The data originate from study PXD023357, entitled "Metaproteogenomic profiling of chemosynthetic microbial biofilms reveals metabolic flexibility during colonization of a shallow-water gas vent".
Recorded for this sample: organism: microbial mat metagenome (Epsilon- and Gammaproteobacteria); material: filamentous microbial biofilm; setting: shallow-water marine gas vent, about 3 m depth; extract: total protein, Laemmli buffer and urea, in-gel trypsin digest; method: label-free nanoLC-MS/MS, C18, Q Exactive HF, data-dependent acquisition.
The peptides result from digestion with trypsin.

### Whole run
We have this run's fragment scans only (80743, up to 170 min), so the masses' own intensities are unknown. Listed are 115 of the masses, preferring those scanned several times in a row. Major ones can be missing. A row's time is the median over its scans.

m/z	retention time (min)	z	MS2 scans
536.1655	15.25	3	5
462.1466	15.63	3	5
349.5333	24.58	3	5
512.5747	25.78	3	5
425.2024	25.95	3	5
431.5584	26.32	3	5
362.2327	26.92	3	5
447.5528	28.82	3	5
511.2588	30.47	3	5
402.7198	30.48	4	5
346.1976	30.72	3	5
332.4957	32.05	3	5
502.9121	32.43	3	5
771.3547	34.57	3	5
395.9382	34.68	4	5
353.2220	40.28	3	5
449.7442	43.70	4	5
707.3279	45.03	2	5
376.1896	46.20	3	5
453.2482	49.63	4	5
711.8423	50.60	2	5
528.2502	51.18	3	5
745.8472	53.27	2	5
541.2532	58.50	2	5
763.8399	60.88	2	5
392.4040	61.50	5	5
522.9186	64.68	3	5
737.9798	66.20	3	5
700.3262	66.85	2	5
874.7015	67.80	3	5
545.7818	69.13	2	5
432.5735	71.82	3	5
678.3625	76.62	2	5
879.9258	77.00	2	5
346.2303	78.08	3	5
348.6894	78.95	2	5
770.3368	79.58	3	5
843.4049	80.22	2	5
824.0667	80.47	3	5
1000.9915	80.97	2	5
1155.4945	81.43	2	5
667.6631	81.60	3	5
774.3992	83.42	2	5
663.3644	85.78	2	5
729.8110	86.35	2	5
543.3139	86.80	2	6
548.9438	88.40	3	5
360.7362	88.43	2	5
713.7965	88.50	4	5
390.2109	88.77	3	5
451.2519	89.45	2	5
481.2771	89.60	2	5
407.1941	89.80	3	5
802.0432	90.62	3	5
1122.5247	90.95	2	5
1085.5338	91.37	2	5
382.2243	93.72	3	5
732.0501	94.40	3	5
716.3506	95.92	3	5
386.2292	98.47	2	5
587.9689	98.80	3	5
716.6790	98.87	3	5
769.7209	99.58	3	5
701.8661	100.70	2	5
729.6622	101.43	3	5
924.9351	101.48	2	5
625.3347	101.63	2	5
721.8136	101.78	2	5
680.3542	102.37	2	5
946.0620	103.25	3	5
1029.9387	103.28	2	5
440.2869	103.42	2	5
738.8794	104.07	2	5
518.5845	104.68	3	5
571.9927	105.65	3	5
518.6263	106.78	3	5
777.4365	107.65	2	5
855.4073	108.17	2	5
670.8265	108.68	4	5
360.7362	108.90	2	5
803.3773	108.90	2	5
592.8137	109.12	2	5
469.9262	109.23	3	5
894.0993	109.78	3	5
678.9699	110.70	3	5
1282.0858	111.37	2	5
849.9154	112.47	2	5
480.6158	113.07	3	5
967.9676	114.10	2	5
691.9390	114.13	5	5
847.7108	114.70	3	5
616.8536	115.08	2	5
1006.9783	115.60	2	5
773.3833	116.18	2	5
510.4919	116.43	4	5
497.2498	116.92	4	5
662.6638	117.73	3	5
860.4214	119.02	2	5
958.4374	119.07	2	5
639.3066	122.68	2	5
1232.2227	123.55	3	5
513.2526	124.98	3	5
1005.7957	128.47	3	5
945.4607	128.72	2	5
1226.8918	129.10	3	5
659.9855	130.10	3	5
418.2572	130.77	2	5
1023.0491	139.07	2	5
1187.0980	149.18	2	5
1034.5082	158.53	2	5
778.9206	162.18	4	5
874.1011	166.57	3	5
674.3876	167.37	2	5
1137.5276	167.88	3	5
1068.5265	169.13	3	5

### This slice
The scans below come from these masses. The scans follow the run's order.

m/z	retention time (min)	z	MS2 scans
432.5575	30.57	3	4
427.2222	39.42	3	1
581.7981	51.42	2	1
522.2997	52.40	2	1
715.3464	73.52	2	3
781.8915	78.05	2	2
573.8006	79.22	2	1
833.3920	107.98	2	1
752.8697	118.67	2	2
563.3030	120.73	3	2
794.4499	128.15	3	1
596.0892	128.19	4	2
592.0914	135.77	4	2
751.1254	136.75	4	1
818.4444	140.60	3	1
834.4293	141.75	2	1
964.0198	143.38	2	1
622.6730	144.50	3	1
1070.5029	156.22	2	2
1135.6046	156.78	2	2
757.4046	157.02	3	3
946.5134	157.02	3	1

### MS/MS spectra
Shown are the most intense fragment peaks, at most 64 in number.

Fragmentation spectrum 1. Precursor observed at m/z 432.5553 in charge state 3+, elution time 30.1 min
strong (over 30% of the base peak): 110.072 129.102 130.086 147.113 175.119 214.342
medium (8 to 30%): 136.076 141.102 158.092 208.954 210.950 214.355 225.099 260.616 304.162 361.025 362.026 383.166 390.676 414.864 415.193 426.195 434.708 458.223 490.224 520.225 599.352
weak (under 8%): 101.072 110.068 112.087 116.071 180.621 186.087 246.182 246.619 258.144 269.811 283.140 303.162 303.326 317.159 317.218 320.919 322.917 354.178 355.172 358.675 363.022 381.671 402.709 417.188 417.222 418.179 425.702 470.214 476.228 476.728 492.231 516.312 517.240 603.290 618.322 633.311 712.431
Peak annotations:
147.113 → y1 +K
246.182 → y2 +V
317.218 → y3 +A
516.312 → y5 +AQ
225.099 → b2 +HS
383.166 → b4 +SA
520.225 → b5 +H
260.616 → b5^2
633.311 → b6 +L
317.159 → b6^2
390.676 → b7^2 +M[Oxidation]
426.195 → b8^2 +A
490.224 → b9^2 +Q
129.102 → y1-H2O
130.086 → y1-NH3
599.352 → y6-CH4SO
712.431 → y7-CH4SO
381.671 → b7-H2O^2
417.188 → b8-H2O^2
355.172 → a4
492.231 → a5
101.072 → imm. Q
110.072 → imm. H
Plausible peptides:
1. HSSAHLM[Oxidation]AQAVK, near certain, 99%

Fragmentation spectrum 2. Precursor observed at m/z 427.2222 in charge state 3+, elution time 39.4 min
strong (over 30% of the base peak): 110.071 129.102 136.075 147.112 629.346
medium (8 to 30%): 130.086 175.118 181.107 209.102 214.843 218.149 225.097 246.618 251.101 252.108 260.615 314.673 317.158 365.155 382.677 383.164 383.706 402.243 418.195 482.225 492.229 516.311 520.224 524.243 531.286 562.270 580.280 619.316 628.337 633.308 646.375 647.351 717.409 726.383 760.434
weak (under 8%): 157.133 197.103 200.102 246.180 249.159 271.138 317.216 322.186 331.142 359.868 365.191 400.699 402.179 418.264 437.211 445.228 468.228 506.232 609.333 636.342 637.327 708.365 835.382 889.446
Against scan 1, this peptide measures about 16.00 Da lighter. Recurring here: scan 1's b5, b5^2, b6, b6^2, y1, y2, y3 and y5. Moved by the same mass, divided by the ion's charge: that scan's b7^2 to 382.677, b8^2 to 418.195, b9^2 to 482.225.
Peak annotations:
147.112 → y1 +K
246.180 → y2 +V
317.216 → y3 +A
516.311 → y5 +AQ
647.351 → y6 +M
760.434 → y7 +L
225.097 → b2 +HS
383.164 → b4 +SA
520.224 → b5 +H
260.615 → b5^2
633.308 → b6 +L
317.158 → b6^2
382.677 → b7^2 +M
835.382 → b8 +A
418.195 → b8^2
482.225 → b9^2 +Q
129.102 → y1-H2O
130.086 → y1-NH3
365.155 → b4-H2O
197.103 → a2
492.229 → a5
181.107 → int. AH-CO
200.102 → int. AQ
209.102 → int. AH
271.138 → int. AQA
322.186 → int. AHL
331.142 → int. MAQ
402.179 → int. MAQA
110.071 → imm. H
Plausible peptides:
1. HSSAHLMAQAVK, near certain, 99%

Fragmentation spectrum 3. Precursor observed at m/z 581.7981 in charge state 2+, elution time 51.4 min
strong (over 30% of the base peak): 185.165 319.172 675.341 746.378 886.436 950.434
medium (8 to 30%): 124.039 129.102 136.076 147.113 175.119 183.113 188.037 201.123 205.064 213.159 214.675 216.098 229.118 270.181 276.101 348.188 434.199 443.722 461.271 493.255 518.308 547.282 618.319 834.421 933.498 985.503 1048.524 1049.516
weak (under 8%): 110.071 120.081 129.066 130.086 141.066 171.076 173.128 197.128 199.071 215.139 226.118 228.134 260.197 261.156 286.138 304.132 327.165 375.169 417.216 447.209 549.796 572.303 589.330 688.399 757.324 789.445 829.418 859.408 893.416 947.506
Peak annotations:
175.119 → y1 +R
319.172 → y3 +GS
434.199 → y4 +D
547.282 → y5 +L
618.319 → y6 +A
675.341 → y7 +G
746.378 → y8 +A
893.416 → y9 +M[Oxidation]
447.209 → y9^2
950.434 → y10 +G
213.159 → b2 +IV
270.181 → b3 +G
417.216 → b4 +M[Oxidation]
829.418 → y9-CH4SO
886.436 → y10-CH4SO
985.503 → y11-CH4SO
185.165 → a2
549.796 → precursor-CH4SO^2
129.066 → int. AG
201.123 → int. LD-CO
205.064 → int. GM[Oxidation]
229.118 → int. LD
276.101 → int. GM[Oxidation]A
286.138 → int. LDG
304.132 → int. VGM[Oxidation]
375.169 → int. VGM[Oxidation]A
Plausible peptides:
1. IVGM[Oxidation]AGALDGSR, near certain, 99%

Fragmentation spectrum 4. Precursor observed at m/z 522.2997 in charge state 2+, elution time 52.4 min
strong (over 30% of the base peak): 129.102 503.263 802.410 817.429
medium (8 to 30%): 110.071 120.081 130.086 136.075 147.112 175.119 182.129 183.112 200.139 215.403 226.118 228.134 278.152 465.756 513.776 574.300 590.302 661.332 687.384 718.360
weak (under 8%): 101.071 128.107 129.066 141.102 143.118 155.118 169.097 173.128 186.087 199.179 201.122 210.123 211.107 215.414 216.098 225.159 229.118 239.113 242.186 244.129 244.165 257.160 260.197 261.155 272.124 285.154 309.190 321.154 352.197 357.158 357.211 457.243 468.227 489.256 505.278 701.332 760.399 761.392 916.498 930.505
Peak annotations:
147.112 → y1 +K
278.152 → y2 +M
503.263 → y4 +PQ
574.300 → y5 +A
687.384 → y6 +L
802.410 → y7 +D
930.505 → y8 +K
465.756 → y8^2
242.186 → b2 +LK
357.211 → b3 +D
129.102 → y1-H2O
130.086 → y1-NH3
457.243 → y8-NH3^2
225.159 → b2-NH3
357.158 → int. PQM
101.071 → imm. Q
Plausible peptides:
1. LKDLAPQMK, near certain, 99%

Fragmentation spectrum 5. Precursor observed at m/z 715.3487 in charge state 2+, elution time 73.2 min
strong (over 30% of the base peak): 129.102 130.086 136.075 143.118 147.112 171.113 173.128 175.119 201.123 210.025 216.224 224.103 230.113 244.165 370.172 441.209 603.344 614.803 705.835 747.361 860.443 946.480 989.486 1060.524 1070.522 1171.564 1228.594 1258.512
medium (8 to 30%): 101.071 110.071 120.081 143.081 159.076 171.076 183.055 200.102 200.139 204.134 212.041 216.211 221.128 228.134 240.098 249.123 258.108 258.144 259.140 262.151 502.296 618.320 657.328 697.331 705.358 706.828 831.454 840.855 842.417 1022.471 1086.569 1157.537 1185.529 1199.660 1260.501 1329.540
Peak annotations:
175.119 → y1 +R
262.151 → y2 +S
618.320 → y5 +QEV
747.361 → y6 +E
860.443 → y7 +L
989.486 → y8 +E
1060.524 → y9 +A
171.076 → b2 +[Formyl]-AA
370.172 → b4 +AQ
441.209 → b5 +A
1171.564 → y10-NH3
224.103 → b3-H2O
143.081 → a2
101.071 → imm. Q
Plausible peptides:
1. [Formyl]-AAAQAELEQEVSR, likely, 80%

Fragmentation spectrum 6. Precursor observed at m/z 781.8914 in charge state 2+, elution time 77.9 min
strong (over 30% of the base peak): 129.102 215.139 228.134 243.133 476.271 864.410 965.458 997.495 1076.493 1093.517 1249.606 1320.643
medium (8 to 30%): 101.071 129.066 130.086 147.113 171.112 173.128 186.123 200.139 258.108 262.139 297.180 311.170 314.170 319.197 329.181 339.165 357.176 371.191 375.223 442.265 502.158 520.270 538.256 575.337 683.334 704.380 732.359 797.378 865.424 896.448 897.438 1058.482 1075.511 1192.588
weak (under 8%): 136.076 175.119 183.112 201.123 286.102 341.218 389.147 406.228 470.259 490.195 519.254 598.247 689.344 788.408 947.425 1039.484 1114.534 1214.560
Peak annotations:
147.113 → y1 +K
262.139 → y2 +D
375.223 → y3 +L
476.271 → y4 +T
575.337 → y5 +V
704.380 → y6 +E
864.410 → y7 +C[Carbamidomethyl]
965.458 → y8 +T
1093.517 → y9 +Q
1192.588 → y10 +V
1249.606 → y11 +G
1320.643 → y12 +A
243.133 → b2 +LE
314.170 → b3 +A
371.191 → b4 +G
470.259 → b5 +V
129.102 → y1-H2O
130.086 → y1-NH3
1075.511 → y9-H2O
1076.493 → y9-NH3
538.256 → y9-H2O^2
215.139 → a2
442.265 → a5
129.066 → int. AG
173.128 → int. VT-CO
183.112 → int. VT-H2O
200.139 → int. VQ-CO
201.123 → int. VT
228.134 → int. VQ
258.108 → int. EAG
311.170 → int. VQT-H2O
329.181 → int. VQT
357.176 → int. EAGV
389.147 → int. C[Carbamidomethyl]EV
490.195 → int. TC[Carbamidomethyl]EV
101.071 → imm. Q
Plausible peptides:
1. LEAGVQTC[Carbamidomethyl]EVTLDK, near certain, 99%

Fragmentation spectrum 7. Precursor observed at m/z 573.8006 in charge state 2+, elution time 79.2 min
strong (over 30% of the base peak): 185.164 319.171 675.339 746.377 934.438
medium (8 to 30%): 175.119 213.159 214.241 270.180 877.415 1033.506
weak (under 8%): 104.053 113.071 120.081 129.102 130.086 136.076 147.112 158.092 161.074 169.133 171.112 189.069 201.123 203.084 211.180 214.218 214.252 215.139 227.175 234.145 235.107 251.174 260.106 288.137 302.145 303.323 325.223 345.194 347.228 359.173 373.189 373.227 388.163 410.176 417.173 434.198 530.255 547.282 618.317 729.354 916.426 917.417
Compared with scan 3, this peptide measures about 15.99 Da lighter. The peaks in common include scan 3's b3, y1, y3, y4, y5, y6, y7 and y8. Moved by the same mass: that scan's y9 to 877.415, y10 to 934.438.
Peak annotations:
175.119 → y1 +R
319.171 → y3 +GS
434.198 → y4 +D
547.282 → y5 +L
618.317 → y6 +A
675.339 → y7 +G
746.377 → y8 +A
877.415 → y9 +M
934.438 → y10 +G
1033.506 → y11 +V
213.159 → b2 +IV
270.180 → b3 +G
158.092 → y1-NH3
302.145 → y3-NH3
417.173 → y4-NH3
530.255 → y5-NH3
729.354 → y8-NH3
916.426 → y10-H2O
917.417 → y10-NH3
185.164 → a2
161.074 → int. GM-CO
189.069 → int. GM
203.084 → int. MA
260.106 → int. GMA
288.137 → int. VGM
359.173 → int. VGMA
104.053 → imm. M
Plausible peptides:
1. IVGMAGALDGSR, near certain, 99%

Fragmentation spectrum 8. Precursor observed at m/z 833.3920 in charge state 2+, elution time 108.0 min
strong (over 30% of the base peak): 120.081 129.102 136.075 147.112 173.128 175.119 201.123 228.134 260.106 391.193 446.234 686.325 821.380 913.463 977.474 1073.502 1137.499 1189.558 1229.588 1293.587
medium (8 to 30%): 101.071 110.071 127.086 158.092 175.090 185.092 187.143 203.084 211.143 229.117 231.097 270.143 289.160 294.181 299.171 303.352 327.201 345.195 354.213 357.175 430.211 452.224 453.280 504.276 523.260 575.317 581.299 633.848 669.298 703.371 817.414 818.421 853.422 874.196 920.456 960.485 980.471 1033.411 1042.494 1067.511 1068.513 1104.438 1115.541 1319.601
Peak annotations:
175.119 → y1 +R
446.234 → y4 +PSS
821.380 → y7 +DM[Oxidation]I
920.456 → y8 +V
977.474 → y9 +G
1137.499 → y10 +C[Carbamidomethyl]
1293.587 → y12 +GV
203.084 → b2 +AM
260.106 → b3 +G
430.211 → b5 +LG
158.092 → y1-NH3
1073.502 → y10-CH4SO
1229.588 → y12-CH4SO
175.090 → a2
228.134 → int. GLG
327.201 → int. GLGV
Plausible peptides:
1. AMGLGVC[Carbamidomethyl]GVDM[Oxidation]IPSSR, near certain, 99%

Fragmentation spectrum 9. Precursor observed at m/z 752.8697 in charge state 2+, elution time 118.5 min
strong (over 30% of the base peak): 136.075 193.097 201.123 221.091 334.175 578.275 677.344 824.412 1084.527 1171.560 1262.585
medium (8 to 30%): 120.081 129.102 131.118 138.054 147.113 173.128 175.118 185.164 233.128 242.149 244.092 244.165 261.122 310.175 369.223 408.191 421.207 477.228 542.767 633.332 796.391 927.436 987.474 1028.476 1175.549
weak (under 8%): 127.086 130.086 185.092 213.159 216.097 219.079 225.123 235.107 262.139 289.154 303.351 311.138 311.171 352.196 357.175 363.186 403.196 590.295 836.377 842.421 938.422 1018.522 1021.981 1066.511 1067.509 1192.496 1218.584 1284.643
Peak annotations:
147.113 → y1 +K
262.139 → y2 +D
363.186 → y3 +T
477.228 → y4 +N
578.275 → y5 +T
677.344 → y6 +V
824.412 → y7 +F
987.474 → y8 +Y
1084.527 → y9 +P
542.767 → y9^2
1171.560 → y10 +S
1284.643 → y11 +L
221.091 → b2 +GY
334.175 → b3 +L
421.207 → b4 +S
129.102 → y1-H2O
130.086 → y1-NH3
1066.511 → y9-H2O
1067.509 → y9-NH3
403.196 → b4-H2O
193.097 → a2
173.128 → int. LS-CO
185.092 → int. SP
201.123 → int. LS
216.097 → int. TN
233.128 → int. PY-CO
261.122 → int. PY
311.138 → int. YF
408.191 → int. PYF
120.081 → imm. F
136.075 → imm. Y
Plausible peptides:
1. GYLSPYFVTNTDK, toss-up, 50%
2. GYISPYFVTNTDK, toss-up, 50%

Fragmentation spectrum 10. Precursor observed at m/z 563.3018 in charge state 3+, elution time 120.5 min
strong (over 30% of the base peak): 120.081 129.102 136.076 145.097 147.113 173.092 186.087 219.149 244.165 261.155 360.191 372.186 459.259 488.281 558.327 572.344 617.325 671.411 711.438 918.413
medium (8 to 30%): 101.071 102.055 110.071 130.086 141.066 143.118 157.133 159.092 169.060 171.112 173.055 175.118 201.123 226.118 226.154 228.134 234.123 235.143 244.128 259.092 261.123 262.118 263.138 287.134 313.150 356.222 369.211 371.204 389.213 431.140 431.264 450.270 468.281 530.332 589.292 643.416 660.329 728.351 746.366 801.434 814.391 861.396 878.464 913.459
Peak annotations:
147.113 → y1 +K
261.155 → y2 +N
389.213 → y3 +Q
488.281 → y4 +V
617.325 → y5 +E
746.366 → y6 +E
861.396 → y7 +D
918.413 → y8 +G
360.191 → b3 +VPY
459.259 → b4 +V
558.327 → b5 +V
671.411 → b6 +I
129.102 → y1-H2O
130.086 → y1-NH3
244.128 → y2-NH3
371.204 → y3-H2O
372.186 → y3-NH3
728.351 → y6-H2O
431.264 → a4
530.332 → a5
643.416 → a6
431.140 → int. GDEE
572.344 → int. PYVVI
101.071 → imm. Q
102.055 → imm. E
136.076 → imm. Y
Plausible peptides:
1. VPYVVIVGDEEVQNK, near certain, 99%

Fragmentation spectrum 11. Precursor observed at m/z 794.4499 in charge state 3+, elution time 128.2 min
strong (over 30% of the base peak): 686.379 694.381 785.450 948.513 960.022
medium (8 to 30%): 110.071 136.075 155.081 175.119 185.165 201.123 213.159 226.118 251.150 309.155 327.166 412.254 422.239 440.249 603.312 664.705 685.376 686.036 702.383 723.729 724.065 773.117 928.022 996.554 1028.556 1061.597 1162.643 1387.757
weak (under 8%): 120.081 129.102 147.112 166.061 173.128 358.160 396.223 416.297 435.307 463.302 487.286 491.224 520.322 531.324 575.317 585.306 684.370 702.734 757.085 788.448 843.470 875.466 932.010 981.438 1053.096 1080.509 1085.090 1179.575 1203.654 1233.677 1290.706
Peak annotations:
175.119 → y1 +R
416.297 → y3 +LK
531.324 → y4 +D
960.022 → y16^2
1028.556 → y17^2 +H
686.036 → y17^3
1085.090 → y18^2 +I
723.729 → y18^3
213.159 → b2 +LV
463.302 → b4 +IH
520.322 → b5 +G
928.022 → y16-CH4SO^2
996.554 → y17-CH4SO^2
1053.096 → y18-CH4SO^2
185.165 → a2
435.307 → a4
773.117 → precursor-CH4SO^3
788.448 → precursor-H2O^3
110.071 → imm. H
120.081 → imm. F
724.065 → y18^3 M+1
Plausible peptides:
1. LVIHGLVERPLIFTM[Oxidation]DDLKR, very likely, 90%

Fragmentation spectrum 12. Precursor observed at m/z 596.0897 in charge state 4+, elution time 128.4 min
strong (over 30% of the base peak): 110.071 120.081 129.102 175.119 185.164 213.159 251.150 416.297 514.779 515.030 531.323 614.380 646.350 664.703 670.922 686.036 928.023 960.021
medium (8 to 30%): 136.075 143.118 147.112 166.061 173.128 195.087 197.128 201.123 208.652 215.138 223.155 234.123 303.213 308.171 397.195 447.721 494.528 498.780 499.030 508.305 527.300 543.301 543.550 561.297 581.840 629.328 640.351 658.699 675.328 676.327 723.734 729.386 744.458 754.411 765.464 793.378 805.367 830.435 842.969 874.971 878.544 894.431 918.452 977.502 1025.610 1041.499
Same neutral mass as scan 11, at another charge and at about the same time. Recurring here: scan 11's b2, y1, y3, y4, y16^2, y17^3 and y18^3.
Peak annotations:
175.119 → y1 +R
303.213 → y2 +K
416.297 → y3 +L
208.652 → y3^2
531.323 → y4 +D
646.350 → y5 +D
793.378 → y6 +M[Oxidation]
397.195 → y6^2
894.431 → y7 +T
447.721 → y7^2
1041.499 → y8 +F
874.971 → y14^2
960.021 → y16^2 +GL
640.351 → y16^3
686.036 → y17^3 +H
514.779 → y17^4
723.734 → y18^3 +I
213.159 → b2 +LV
614.380 → b11^2
670.922 → b12^2 +I
744.458 → b13^2 +F
629.328 → y5-NH3
729.386 → y6-CH4SO
830.435 → y7-CH4SO
977.502 → y8-CH4SO
842.969 → y14-CH4SO^2
928.023 → y16-CH4SO^2
185.164 → a2
195.087 → int. HG
223.155 → int. IH-CO
251.150 → int. IH
308.171 → int. IHG
110.071 → imm. H
120.081 → imm. F
515.030 → y17^4 M+1
Plausible peptides:
1. LVIHGLVERPLIFTM[Oxidation]DDLKR, near certain, 99%

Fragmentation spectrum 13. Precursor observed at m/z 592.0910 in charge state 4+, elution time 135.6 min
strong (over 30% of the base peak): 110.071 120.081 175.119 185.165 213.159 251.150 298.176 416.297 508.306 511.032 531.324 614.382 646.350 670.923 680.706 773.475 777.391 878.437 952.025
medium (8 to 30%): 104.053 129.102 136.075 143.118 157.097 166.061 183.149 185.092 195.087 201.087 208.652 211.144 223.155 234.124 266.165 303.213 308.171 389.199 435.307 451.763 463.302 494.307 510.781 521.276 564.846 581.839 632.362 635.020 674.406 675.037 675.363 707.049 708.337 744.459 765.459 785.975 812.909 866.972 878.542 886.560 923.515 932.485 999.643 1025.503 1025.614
Against scan 11, the neutral mass is about 15.99 Da lighter. Recurring here: that scan's b2, b4, y1, y3 and y4. Shifted by that mass, divided by the ion's charge: that scan's y16^2 to 952.025, y17^3 to 680.706.
Peak annotations:
175.119 → y1 +R
303.213 → y2 +K
416.297 → y3 +L
208.652 → y3^2
531.324 → y4 +D
266.165 → y4^2
646.350 → y5 +D
777.391 → y6 +M
389.199 → y6^2
878.437 → y7 +T
1025.503 → y8 +F
866.972 → y14^2
923.515 → y15^2 +L
952.025 → y16^2 +G
635.020 → y16^3
680.706 → y17^3 +H
510.781 → y17^4
213.159 → b2 +LV
463.302 → b4 +IH
614.382 → b11^2
670.923 → b12^2 +I
744.459 → b13^2 +F
785.975 → b14-H2O^2
185.165 → a2
435.307 → a4
183.149 → int. PL-CO
195.087 → int. HG
211.144 → int. PL
223.155 → int. IH-CO
251.150 → int. IH
308.171 → int. IHG
104.053 → imm. M
110.071 → imm. H
120.081 → imm. F
511.032 → y17^4 M+1
Plausible peptides:
1. LVIHGLVERPLIFTMDDLKR, near certain, 99%

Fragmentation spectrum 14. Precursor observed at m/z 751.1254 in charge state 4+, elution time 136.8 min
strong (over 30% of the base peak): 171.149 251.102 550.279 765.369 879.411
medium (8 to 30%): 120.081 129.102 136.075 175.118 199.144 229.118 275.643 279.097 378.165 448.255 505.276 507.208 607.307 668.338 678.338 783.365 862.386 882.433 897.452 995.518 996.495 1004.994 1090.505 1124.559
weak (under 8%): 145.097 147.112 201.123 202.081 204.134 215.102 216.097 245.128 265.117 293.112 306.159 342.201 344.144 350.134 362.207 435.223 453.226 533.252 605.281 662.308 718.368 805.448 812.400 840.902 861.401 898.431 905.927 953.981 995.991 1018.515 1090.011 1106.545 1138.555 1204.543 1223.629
Peak annotations:
175.118 → y1 +R
306.159 → y2 +M
453.226 → y3 +F
550.279 → y4 +P
275.643 → y4^2
678.338 → y5 +Q
765.369 → y6 +S
879.411 → y7 +N
1106.545 → y9 +NI
533.252 → y4-NH3
861.401 → y7-H2O
862.386 → y7-NH3
342.201 → int. EVL
350.134 → int. DFS
120.081 → imm. F
136.075 → imm. Y
Plausible peptides:
1. AVYEVLRGGLDFSKDDENINSQPFMR at M+1, very likely, 90%

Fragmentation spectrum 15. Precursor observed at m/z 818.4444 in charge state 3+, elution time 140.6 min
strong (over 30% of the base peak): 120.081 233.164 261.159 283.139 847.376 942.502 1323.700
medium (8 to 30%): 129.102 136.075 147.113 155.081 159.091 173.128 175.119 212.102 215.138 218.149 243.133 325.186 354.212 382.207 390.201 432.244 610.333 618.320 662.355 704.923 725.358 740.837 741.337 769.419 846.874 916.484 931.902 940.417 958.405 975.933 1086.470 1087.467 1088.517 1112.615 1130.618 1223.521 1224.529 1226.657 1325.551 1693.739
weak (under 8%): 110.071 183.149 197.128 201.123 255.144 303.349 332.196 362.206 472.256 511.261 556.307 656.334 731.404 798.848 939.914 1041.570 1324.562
Peak annotations:
147.113 → y1 +K
218.149 → y2 +A
432.244 → y4 +VD
618.320 → y5 +W
731.404 → y6 +I
942.502 → y8 +PN
1041.570 → y9 +V
1112.615 → y10 +A
1226.657 → y12 +GG
1323.700 → y13 +P
662.355 → y13^2
656.334 → b6
769.419 → b7 +I
916.484 → b8 +F
1130.618 → b10 +LT
129.102 → y1-H2O
201.123 → y2-NH3
325.186 → b3-NH3
212.102 → int. PGG
283.139 → int. PGGA
362.206 → int. FLT
382.207 → int. AVPN
511.261 → int. PNIW
610.333 → int. PNIWV
725.358 → int. PNIWVD
120.081 → imm. F
159.091 → imm. W
Plausible peptides:
1. VNKDAQIFLTPGGAVPNIWVDAK, near certain, 99%

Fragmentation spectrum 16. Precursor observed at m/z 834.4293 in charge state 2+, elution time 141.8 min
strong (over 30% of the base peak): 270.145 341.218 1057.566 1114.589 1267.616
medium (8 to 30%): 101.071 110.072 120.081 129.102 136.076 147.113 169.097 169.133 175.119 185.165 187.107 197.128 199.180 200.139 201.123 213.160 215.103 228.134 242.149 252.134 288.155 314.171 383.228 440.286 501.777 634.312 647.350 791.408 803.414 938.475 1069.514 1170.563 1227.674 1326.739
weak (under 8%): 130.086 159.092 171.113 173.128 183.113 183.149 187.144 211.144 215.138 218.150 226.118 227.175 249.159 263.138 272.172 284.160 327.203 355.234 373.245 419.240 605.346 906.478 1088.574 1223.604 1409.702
Peak annotations:
175.119 → y1 +R
605.346 → y5
791.408 → y7 +GE
938.475 → y8 +F
1069.514 → y9 +M
1170.563 → y10 +T
1267.616 → y11 +P
634.312 → y11^2
187.107 → b2 +VS
288.155 → b3 +T
169.097 → b2-H2O
270.145 → b3-H2O
383.228 → b4-H2O
120.081 → imm. F
Plausible peptides:
1. VSTLPTMFGESIVMR, near certain, 99%

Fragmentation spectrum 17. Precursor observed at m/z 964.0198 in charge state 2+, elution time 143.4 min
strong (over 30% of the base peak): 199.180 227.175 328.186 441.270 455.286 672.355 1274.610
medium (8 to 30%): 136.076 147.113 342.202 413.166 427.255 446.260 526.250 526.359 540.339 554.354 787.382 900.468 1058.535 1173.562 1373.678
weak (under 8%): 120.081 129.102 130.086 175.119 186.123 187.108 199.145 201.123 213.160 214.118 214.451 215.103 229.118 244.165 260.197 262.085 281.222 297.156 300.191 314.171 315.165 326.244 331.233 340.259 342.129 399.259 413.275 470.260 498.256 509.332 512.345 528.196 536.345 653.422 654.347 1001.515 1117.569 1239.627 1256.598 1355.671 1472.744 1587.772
Peak annotations:
147.113 → y1 +K
260.197 → y2 +I
331.233 → y3 +A
446.260 → y4 +D
672.355 → y6 +PE
787.382 → y7 +D
900.468 → y8 +L
1001.515 → y9 +T
1058.535 → y10 +G
1173.562 → y11 +D
1274.610 → y12 +T
1373.678 → y13 +V
1472.744 → y14 +V
1587.772 → y15 +N[Deamidated]
227.175 → b2 +LI
340.259 → b3 +L
455.286 → b4 +N[Deamidated]
554.354 → b5 +V
653.422 → b6 +V
129.102 → y1-H2O
130.086 → y1-NH3
654.347 → y6-H2O
1256.598 → y12-H2O
1355.671 → y13-H2O
536.345 → b5-H2O
199.180 → a2
526.359 → a5
187.108 → int. N[Deamidated]V-CO
199.145 → int. VV
201.123 → int. VT
215.103 → int. N[Deamidated]V
229.118 → int. LN[Deamidated]
300.191 → int. VVT
314.171 → int. N[Deamidated]VV
328.186 → int. LN[Deamidated]V
342.129 → int. DPE
342.202 → int. ILN[Deamidated]
413.166 → int. PEDA
427.255 → int. LN[Deamidated]VV
441.270 → int. ILN[Deamidated]V
526.250 → int. PEDAI
Plausible peptides:
1. LILN[Deamidated]VVTDGTLDPEDAIK, near certain, 99%

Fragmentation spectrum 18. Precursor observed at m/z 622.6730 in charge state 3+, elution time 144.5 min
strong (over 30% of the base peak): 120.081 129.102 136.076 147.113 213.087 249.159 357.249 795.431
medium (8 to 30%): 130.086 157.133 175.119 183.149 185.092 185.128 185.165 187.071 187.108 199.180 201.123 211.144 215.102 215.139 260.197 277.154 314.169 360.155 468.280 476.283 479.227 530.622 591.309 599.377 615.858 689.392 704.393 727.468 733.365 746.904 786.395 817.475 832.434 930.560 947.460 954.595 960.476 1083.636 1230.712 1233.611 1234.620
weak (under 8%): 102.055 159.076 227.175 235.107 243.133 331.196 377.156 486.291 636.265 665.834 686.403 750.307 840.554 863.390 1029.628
Peak annotations:
147.113 → y1 +K
260.197 → y2 +I
357.249 → y3 +P
486.291 → y4 +E
599.377 → y5 +I
727.468 → y6 +K
840.554 → y7 +L
954.595 → y8 +N
1083.636 → y9 +E
1230.712 → y10 +F
615.858 → y10^2
689.392 → y11^2 +F
746.904 → y12^2 +D
795.431 → y13^2 +P
530.622 → y13^3
277.154 → b2 +IY
129.102 → y1-H2O
130.086 → y1-NH3
468.280 → y4-H2O
249.159 → a2
183.149 → int. PI-CO
185.092 → int. PD-CO
211.144 → int. PI
213.087 → int. PD
215.139 → int. IE-CO
243.133 → int. IE
360.155 → int. PDF
636.265 → int. PDFFE
750.307 → int. PDFFEN
102.055 → imm. E
120.081 → imm. F
136.076 → imm. Y
Plausible peptides:
1. IYPDFFENLKIEPIK, near certain, 99%
Likely interfering peptide: DVVILLDSITR, 2+, precursor 622.37. Ions: y1 175.119, b2 215.102, b3 314.169, y4 476.283, y5 591.309, y6 704.393, y7 817.475, y8 930.560, y9 1029.628

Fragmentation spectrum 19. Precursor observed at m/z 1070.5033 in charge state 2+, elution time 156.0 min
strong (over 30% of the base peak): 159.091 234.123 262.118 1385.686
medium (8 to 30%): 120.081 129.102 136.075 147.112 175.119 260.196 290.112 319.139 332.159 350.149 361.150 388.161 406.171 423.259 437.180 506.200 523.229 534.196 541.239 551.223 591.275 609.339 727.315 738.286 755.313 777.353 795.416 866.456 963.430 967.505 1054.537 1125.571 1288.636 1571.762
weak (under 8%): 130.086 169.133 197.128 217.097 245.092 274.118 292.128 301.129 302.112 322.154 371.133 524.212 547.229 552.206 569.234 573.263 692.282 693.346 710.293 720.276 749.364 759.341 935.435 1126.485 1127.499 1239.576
Peak annotations:
147.112 → y1 +K
260.196 → y2 +I
423.259 → y3 +Y
609.339 → y4 +W
795.416 → y5 +W
866.456 → y6 +A
967.505 → y7 +T
1054.537 → y8 +S
1125.571 → y9 +A
1288.636 → y10 +Y
1385.686 → y11 +P
693.346 → y11^2
1571.762 → y12 +W
262.118 → b2 +NF
319.139 → b3 +G
406.171 → b4 +S
569.234 → b5 +Y
755.313 → b6 +W
129.102 → y1-H2O
130.086 → y1-NH3
245.092 → b2-NH3
301.129 → b3-H2O
302.112 → b3-NH3
388.161 → b4-H2O
551.223 → b5-H2O
552.206 → b5-NH3
738.286 → b6-NH3
234.123 → a2
541.239 → a5
727.315 → a6
274.118 → int. FGS-H2O
292.128 → int. FGS
322.154 → int. YW-CO
332.159 → int. PYA
350.149 → int. YW
437.180 → int. SYW
591.275 → int. PYASTA
120.081 → imm. F
136.075 → imm. Y
159.091 → imm. W
Plausible peptides:
1. NFGSYWPYASTAWWYIK, near certain, 99%

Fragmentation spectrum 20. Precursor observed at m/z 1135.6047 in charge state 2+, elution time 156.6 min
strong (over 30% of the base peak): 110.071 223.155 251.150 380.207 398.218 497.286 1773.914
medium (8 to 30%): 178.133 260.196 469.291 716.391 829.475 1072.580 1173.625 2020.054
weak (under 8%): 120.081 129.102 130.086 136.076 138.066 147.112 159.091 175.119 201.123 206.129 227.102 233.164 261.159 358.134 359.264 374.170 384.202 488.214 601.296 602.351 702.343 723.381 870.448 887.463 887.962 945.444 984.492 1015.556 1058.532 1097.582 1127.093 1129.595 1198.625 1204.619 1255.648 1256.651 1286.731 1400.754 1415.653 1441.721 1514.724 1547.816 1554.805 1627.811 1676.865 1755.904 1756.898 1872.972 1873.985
Peak annotations: none
Plausible peptides: none found

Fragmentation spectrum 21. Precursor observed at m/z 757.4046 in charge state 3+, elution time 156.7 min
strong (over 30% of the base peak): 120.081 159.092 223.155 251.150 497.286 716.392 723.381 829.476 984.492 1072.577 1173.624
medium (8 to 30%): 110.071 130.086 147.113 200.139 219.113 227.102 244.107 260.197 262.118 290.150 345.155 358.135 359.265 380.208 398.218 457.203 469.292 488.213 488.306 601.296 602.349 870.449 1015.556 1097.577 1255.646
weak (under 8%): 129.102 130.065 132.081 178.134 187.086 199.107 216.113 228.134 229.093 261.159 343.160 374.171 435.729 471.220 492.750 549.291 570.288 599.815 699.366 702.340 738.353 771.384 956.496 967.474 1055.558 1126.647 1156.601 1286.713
Peak annotations: none
Plausible peptides: unassigned

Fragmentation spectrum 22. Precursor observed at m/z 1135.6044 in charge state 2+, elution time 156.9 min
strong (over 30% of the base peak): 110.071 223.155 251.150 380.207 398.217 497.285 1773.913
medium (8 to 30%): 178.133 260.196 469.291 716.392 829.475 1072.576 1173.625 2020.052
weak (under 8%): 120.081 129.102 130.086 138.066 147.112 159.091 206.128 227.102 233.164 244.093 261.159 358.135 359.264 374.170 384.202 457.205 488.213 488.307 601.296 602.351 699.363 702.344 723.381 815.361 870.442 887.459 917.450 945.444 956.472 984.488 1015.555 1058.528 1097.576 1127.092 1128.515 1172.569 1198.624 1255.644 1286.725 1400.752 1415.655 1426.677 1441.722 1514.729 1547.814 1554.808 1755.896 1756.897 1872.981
Peak annotations: none
Plausible peptides: no peptide assigned

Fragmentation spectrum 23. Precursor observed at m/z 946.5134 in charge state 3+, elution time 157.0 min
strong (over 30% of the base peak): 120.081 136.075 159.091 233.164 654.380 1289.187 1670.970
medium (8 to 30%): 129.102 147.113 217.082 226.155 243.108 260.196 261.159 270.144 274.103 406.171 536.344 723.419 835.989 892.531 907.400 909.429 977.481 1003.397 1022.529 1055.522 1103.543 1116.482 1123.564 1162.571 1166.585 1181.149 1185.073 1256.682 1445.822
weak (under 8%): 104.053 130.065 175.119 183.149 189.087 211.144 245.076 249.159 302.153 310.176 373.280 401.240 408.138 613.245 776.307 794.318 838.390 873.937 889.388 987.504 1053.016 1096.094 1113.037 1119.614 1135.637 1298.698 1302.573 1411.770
Peak annotations:
147.113 → y1 +K
260.196 → y2 +L
373.280 → y3 +I
536.344 → y4 +Y
1445.822 → y12
723.419 → y12^2
1670.970 → y14 +PK
835.989 → y14^2
892.531 → y15^2 +I
1096.094 → y18^2 +DEY
1181.149 → y20^2 +GL
1289.187 → y22^2 +SE
261.159 → b2 +FI
129.102 → y1-H2O
233.164 → a2
183.149 → int. IP-CO
189.087 → int. SE-CO
211.144 → int. IP
217.082 → int. SE
226.155 → int. PK
245.076 → int. DE
274.103 → int. SEG
408.138 → int. DEY
120.081 → imm. F
136.075 → imm. Y
Plausible peptides:
1. FISEGLDEYIPKPIETNELLYILK, very likely, 90%

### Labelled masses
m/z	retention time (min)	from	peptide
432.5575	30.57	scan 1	HSSAHLM[Oxidation]AQAVK
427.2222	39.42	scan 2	HSSAHLMAQAVK
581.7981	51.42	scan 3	IVGM[Oxidation]AGALDGSR
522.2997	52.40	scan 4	LKDLAPQMK
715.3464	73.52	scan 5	[Formyl]-AAAQAELEQEVSR (uncertain)
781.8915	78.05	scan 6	LEAGVQTC[Carbamidomethyl]EVTLDK
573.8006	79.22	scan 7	IVGMAGALDGSR
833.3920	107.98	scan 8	AMGLGVC[Carbamidomethyl]GVDM[Oxidation]IPSSR
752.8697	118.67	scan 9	GYLSPYFVTNTDK (I or L uncertain)
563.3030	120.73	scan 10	VPYVVIVGDEEVQNK
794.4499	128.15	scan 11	LVIHGLVERPLIFTM[Oxidation]DDLKR
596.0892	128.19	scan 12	LVIHGLVERPLIFTM[Oxidation]DDLKR
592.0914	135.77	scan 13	LVIHGLVERPLIFTMDDLKR
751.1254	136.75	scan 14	AVYEVLRGGLDFSKDDENINSQPFMR at M+1
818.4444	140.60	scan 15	VNKDAQIFLTPGGAVPNIWVDAK
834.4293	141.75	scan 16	VSTLPTMFGESIVMR
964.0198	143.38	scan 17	LILN[Deamidated]VVTDGTLDPEDAIK
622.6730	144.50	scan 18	IYPDFFENLKIEPIK
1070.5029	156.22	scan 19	NFGSYWPYASTAWWYIK
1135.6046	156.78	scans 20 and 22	not assigned
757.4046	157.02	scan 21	not assigned
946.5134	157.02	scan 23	FISEGLDEYIPKPIETNELLYILK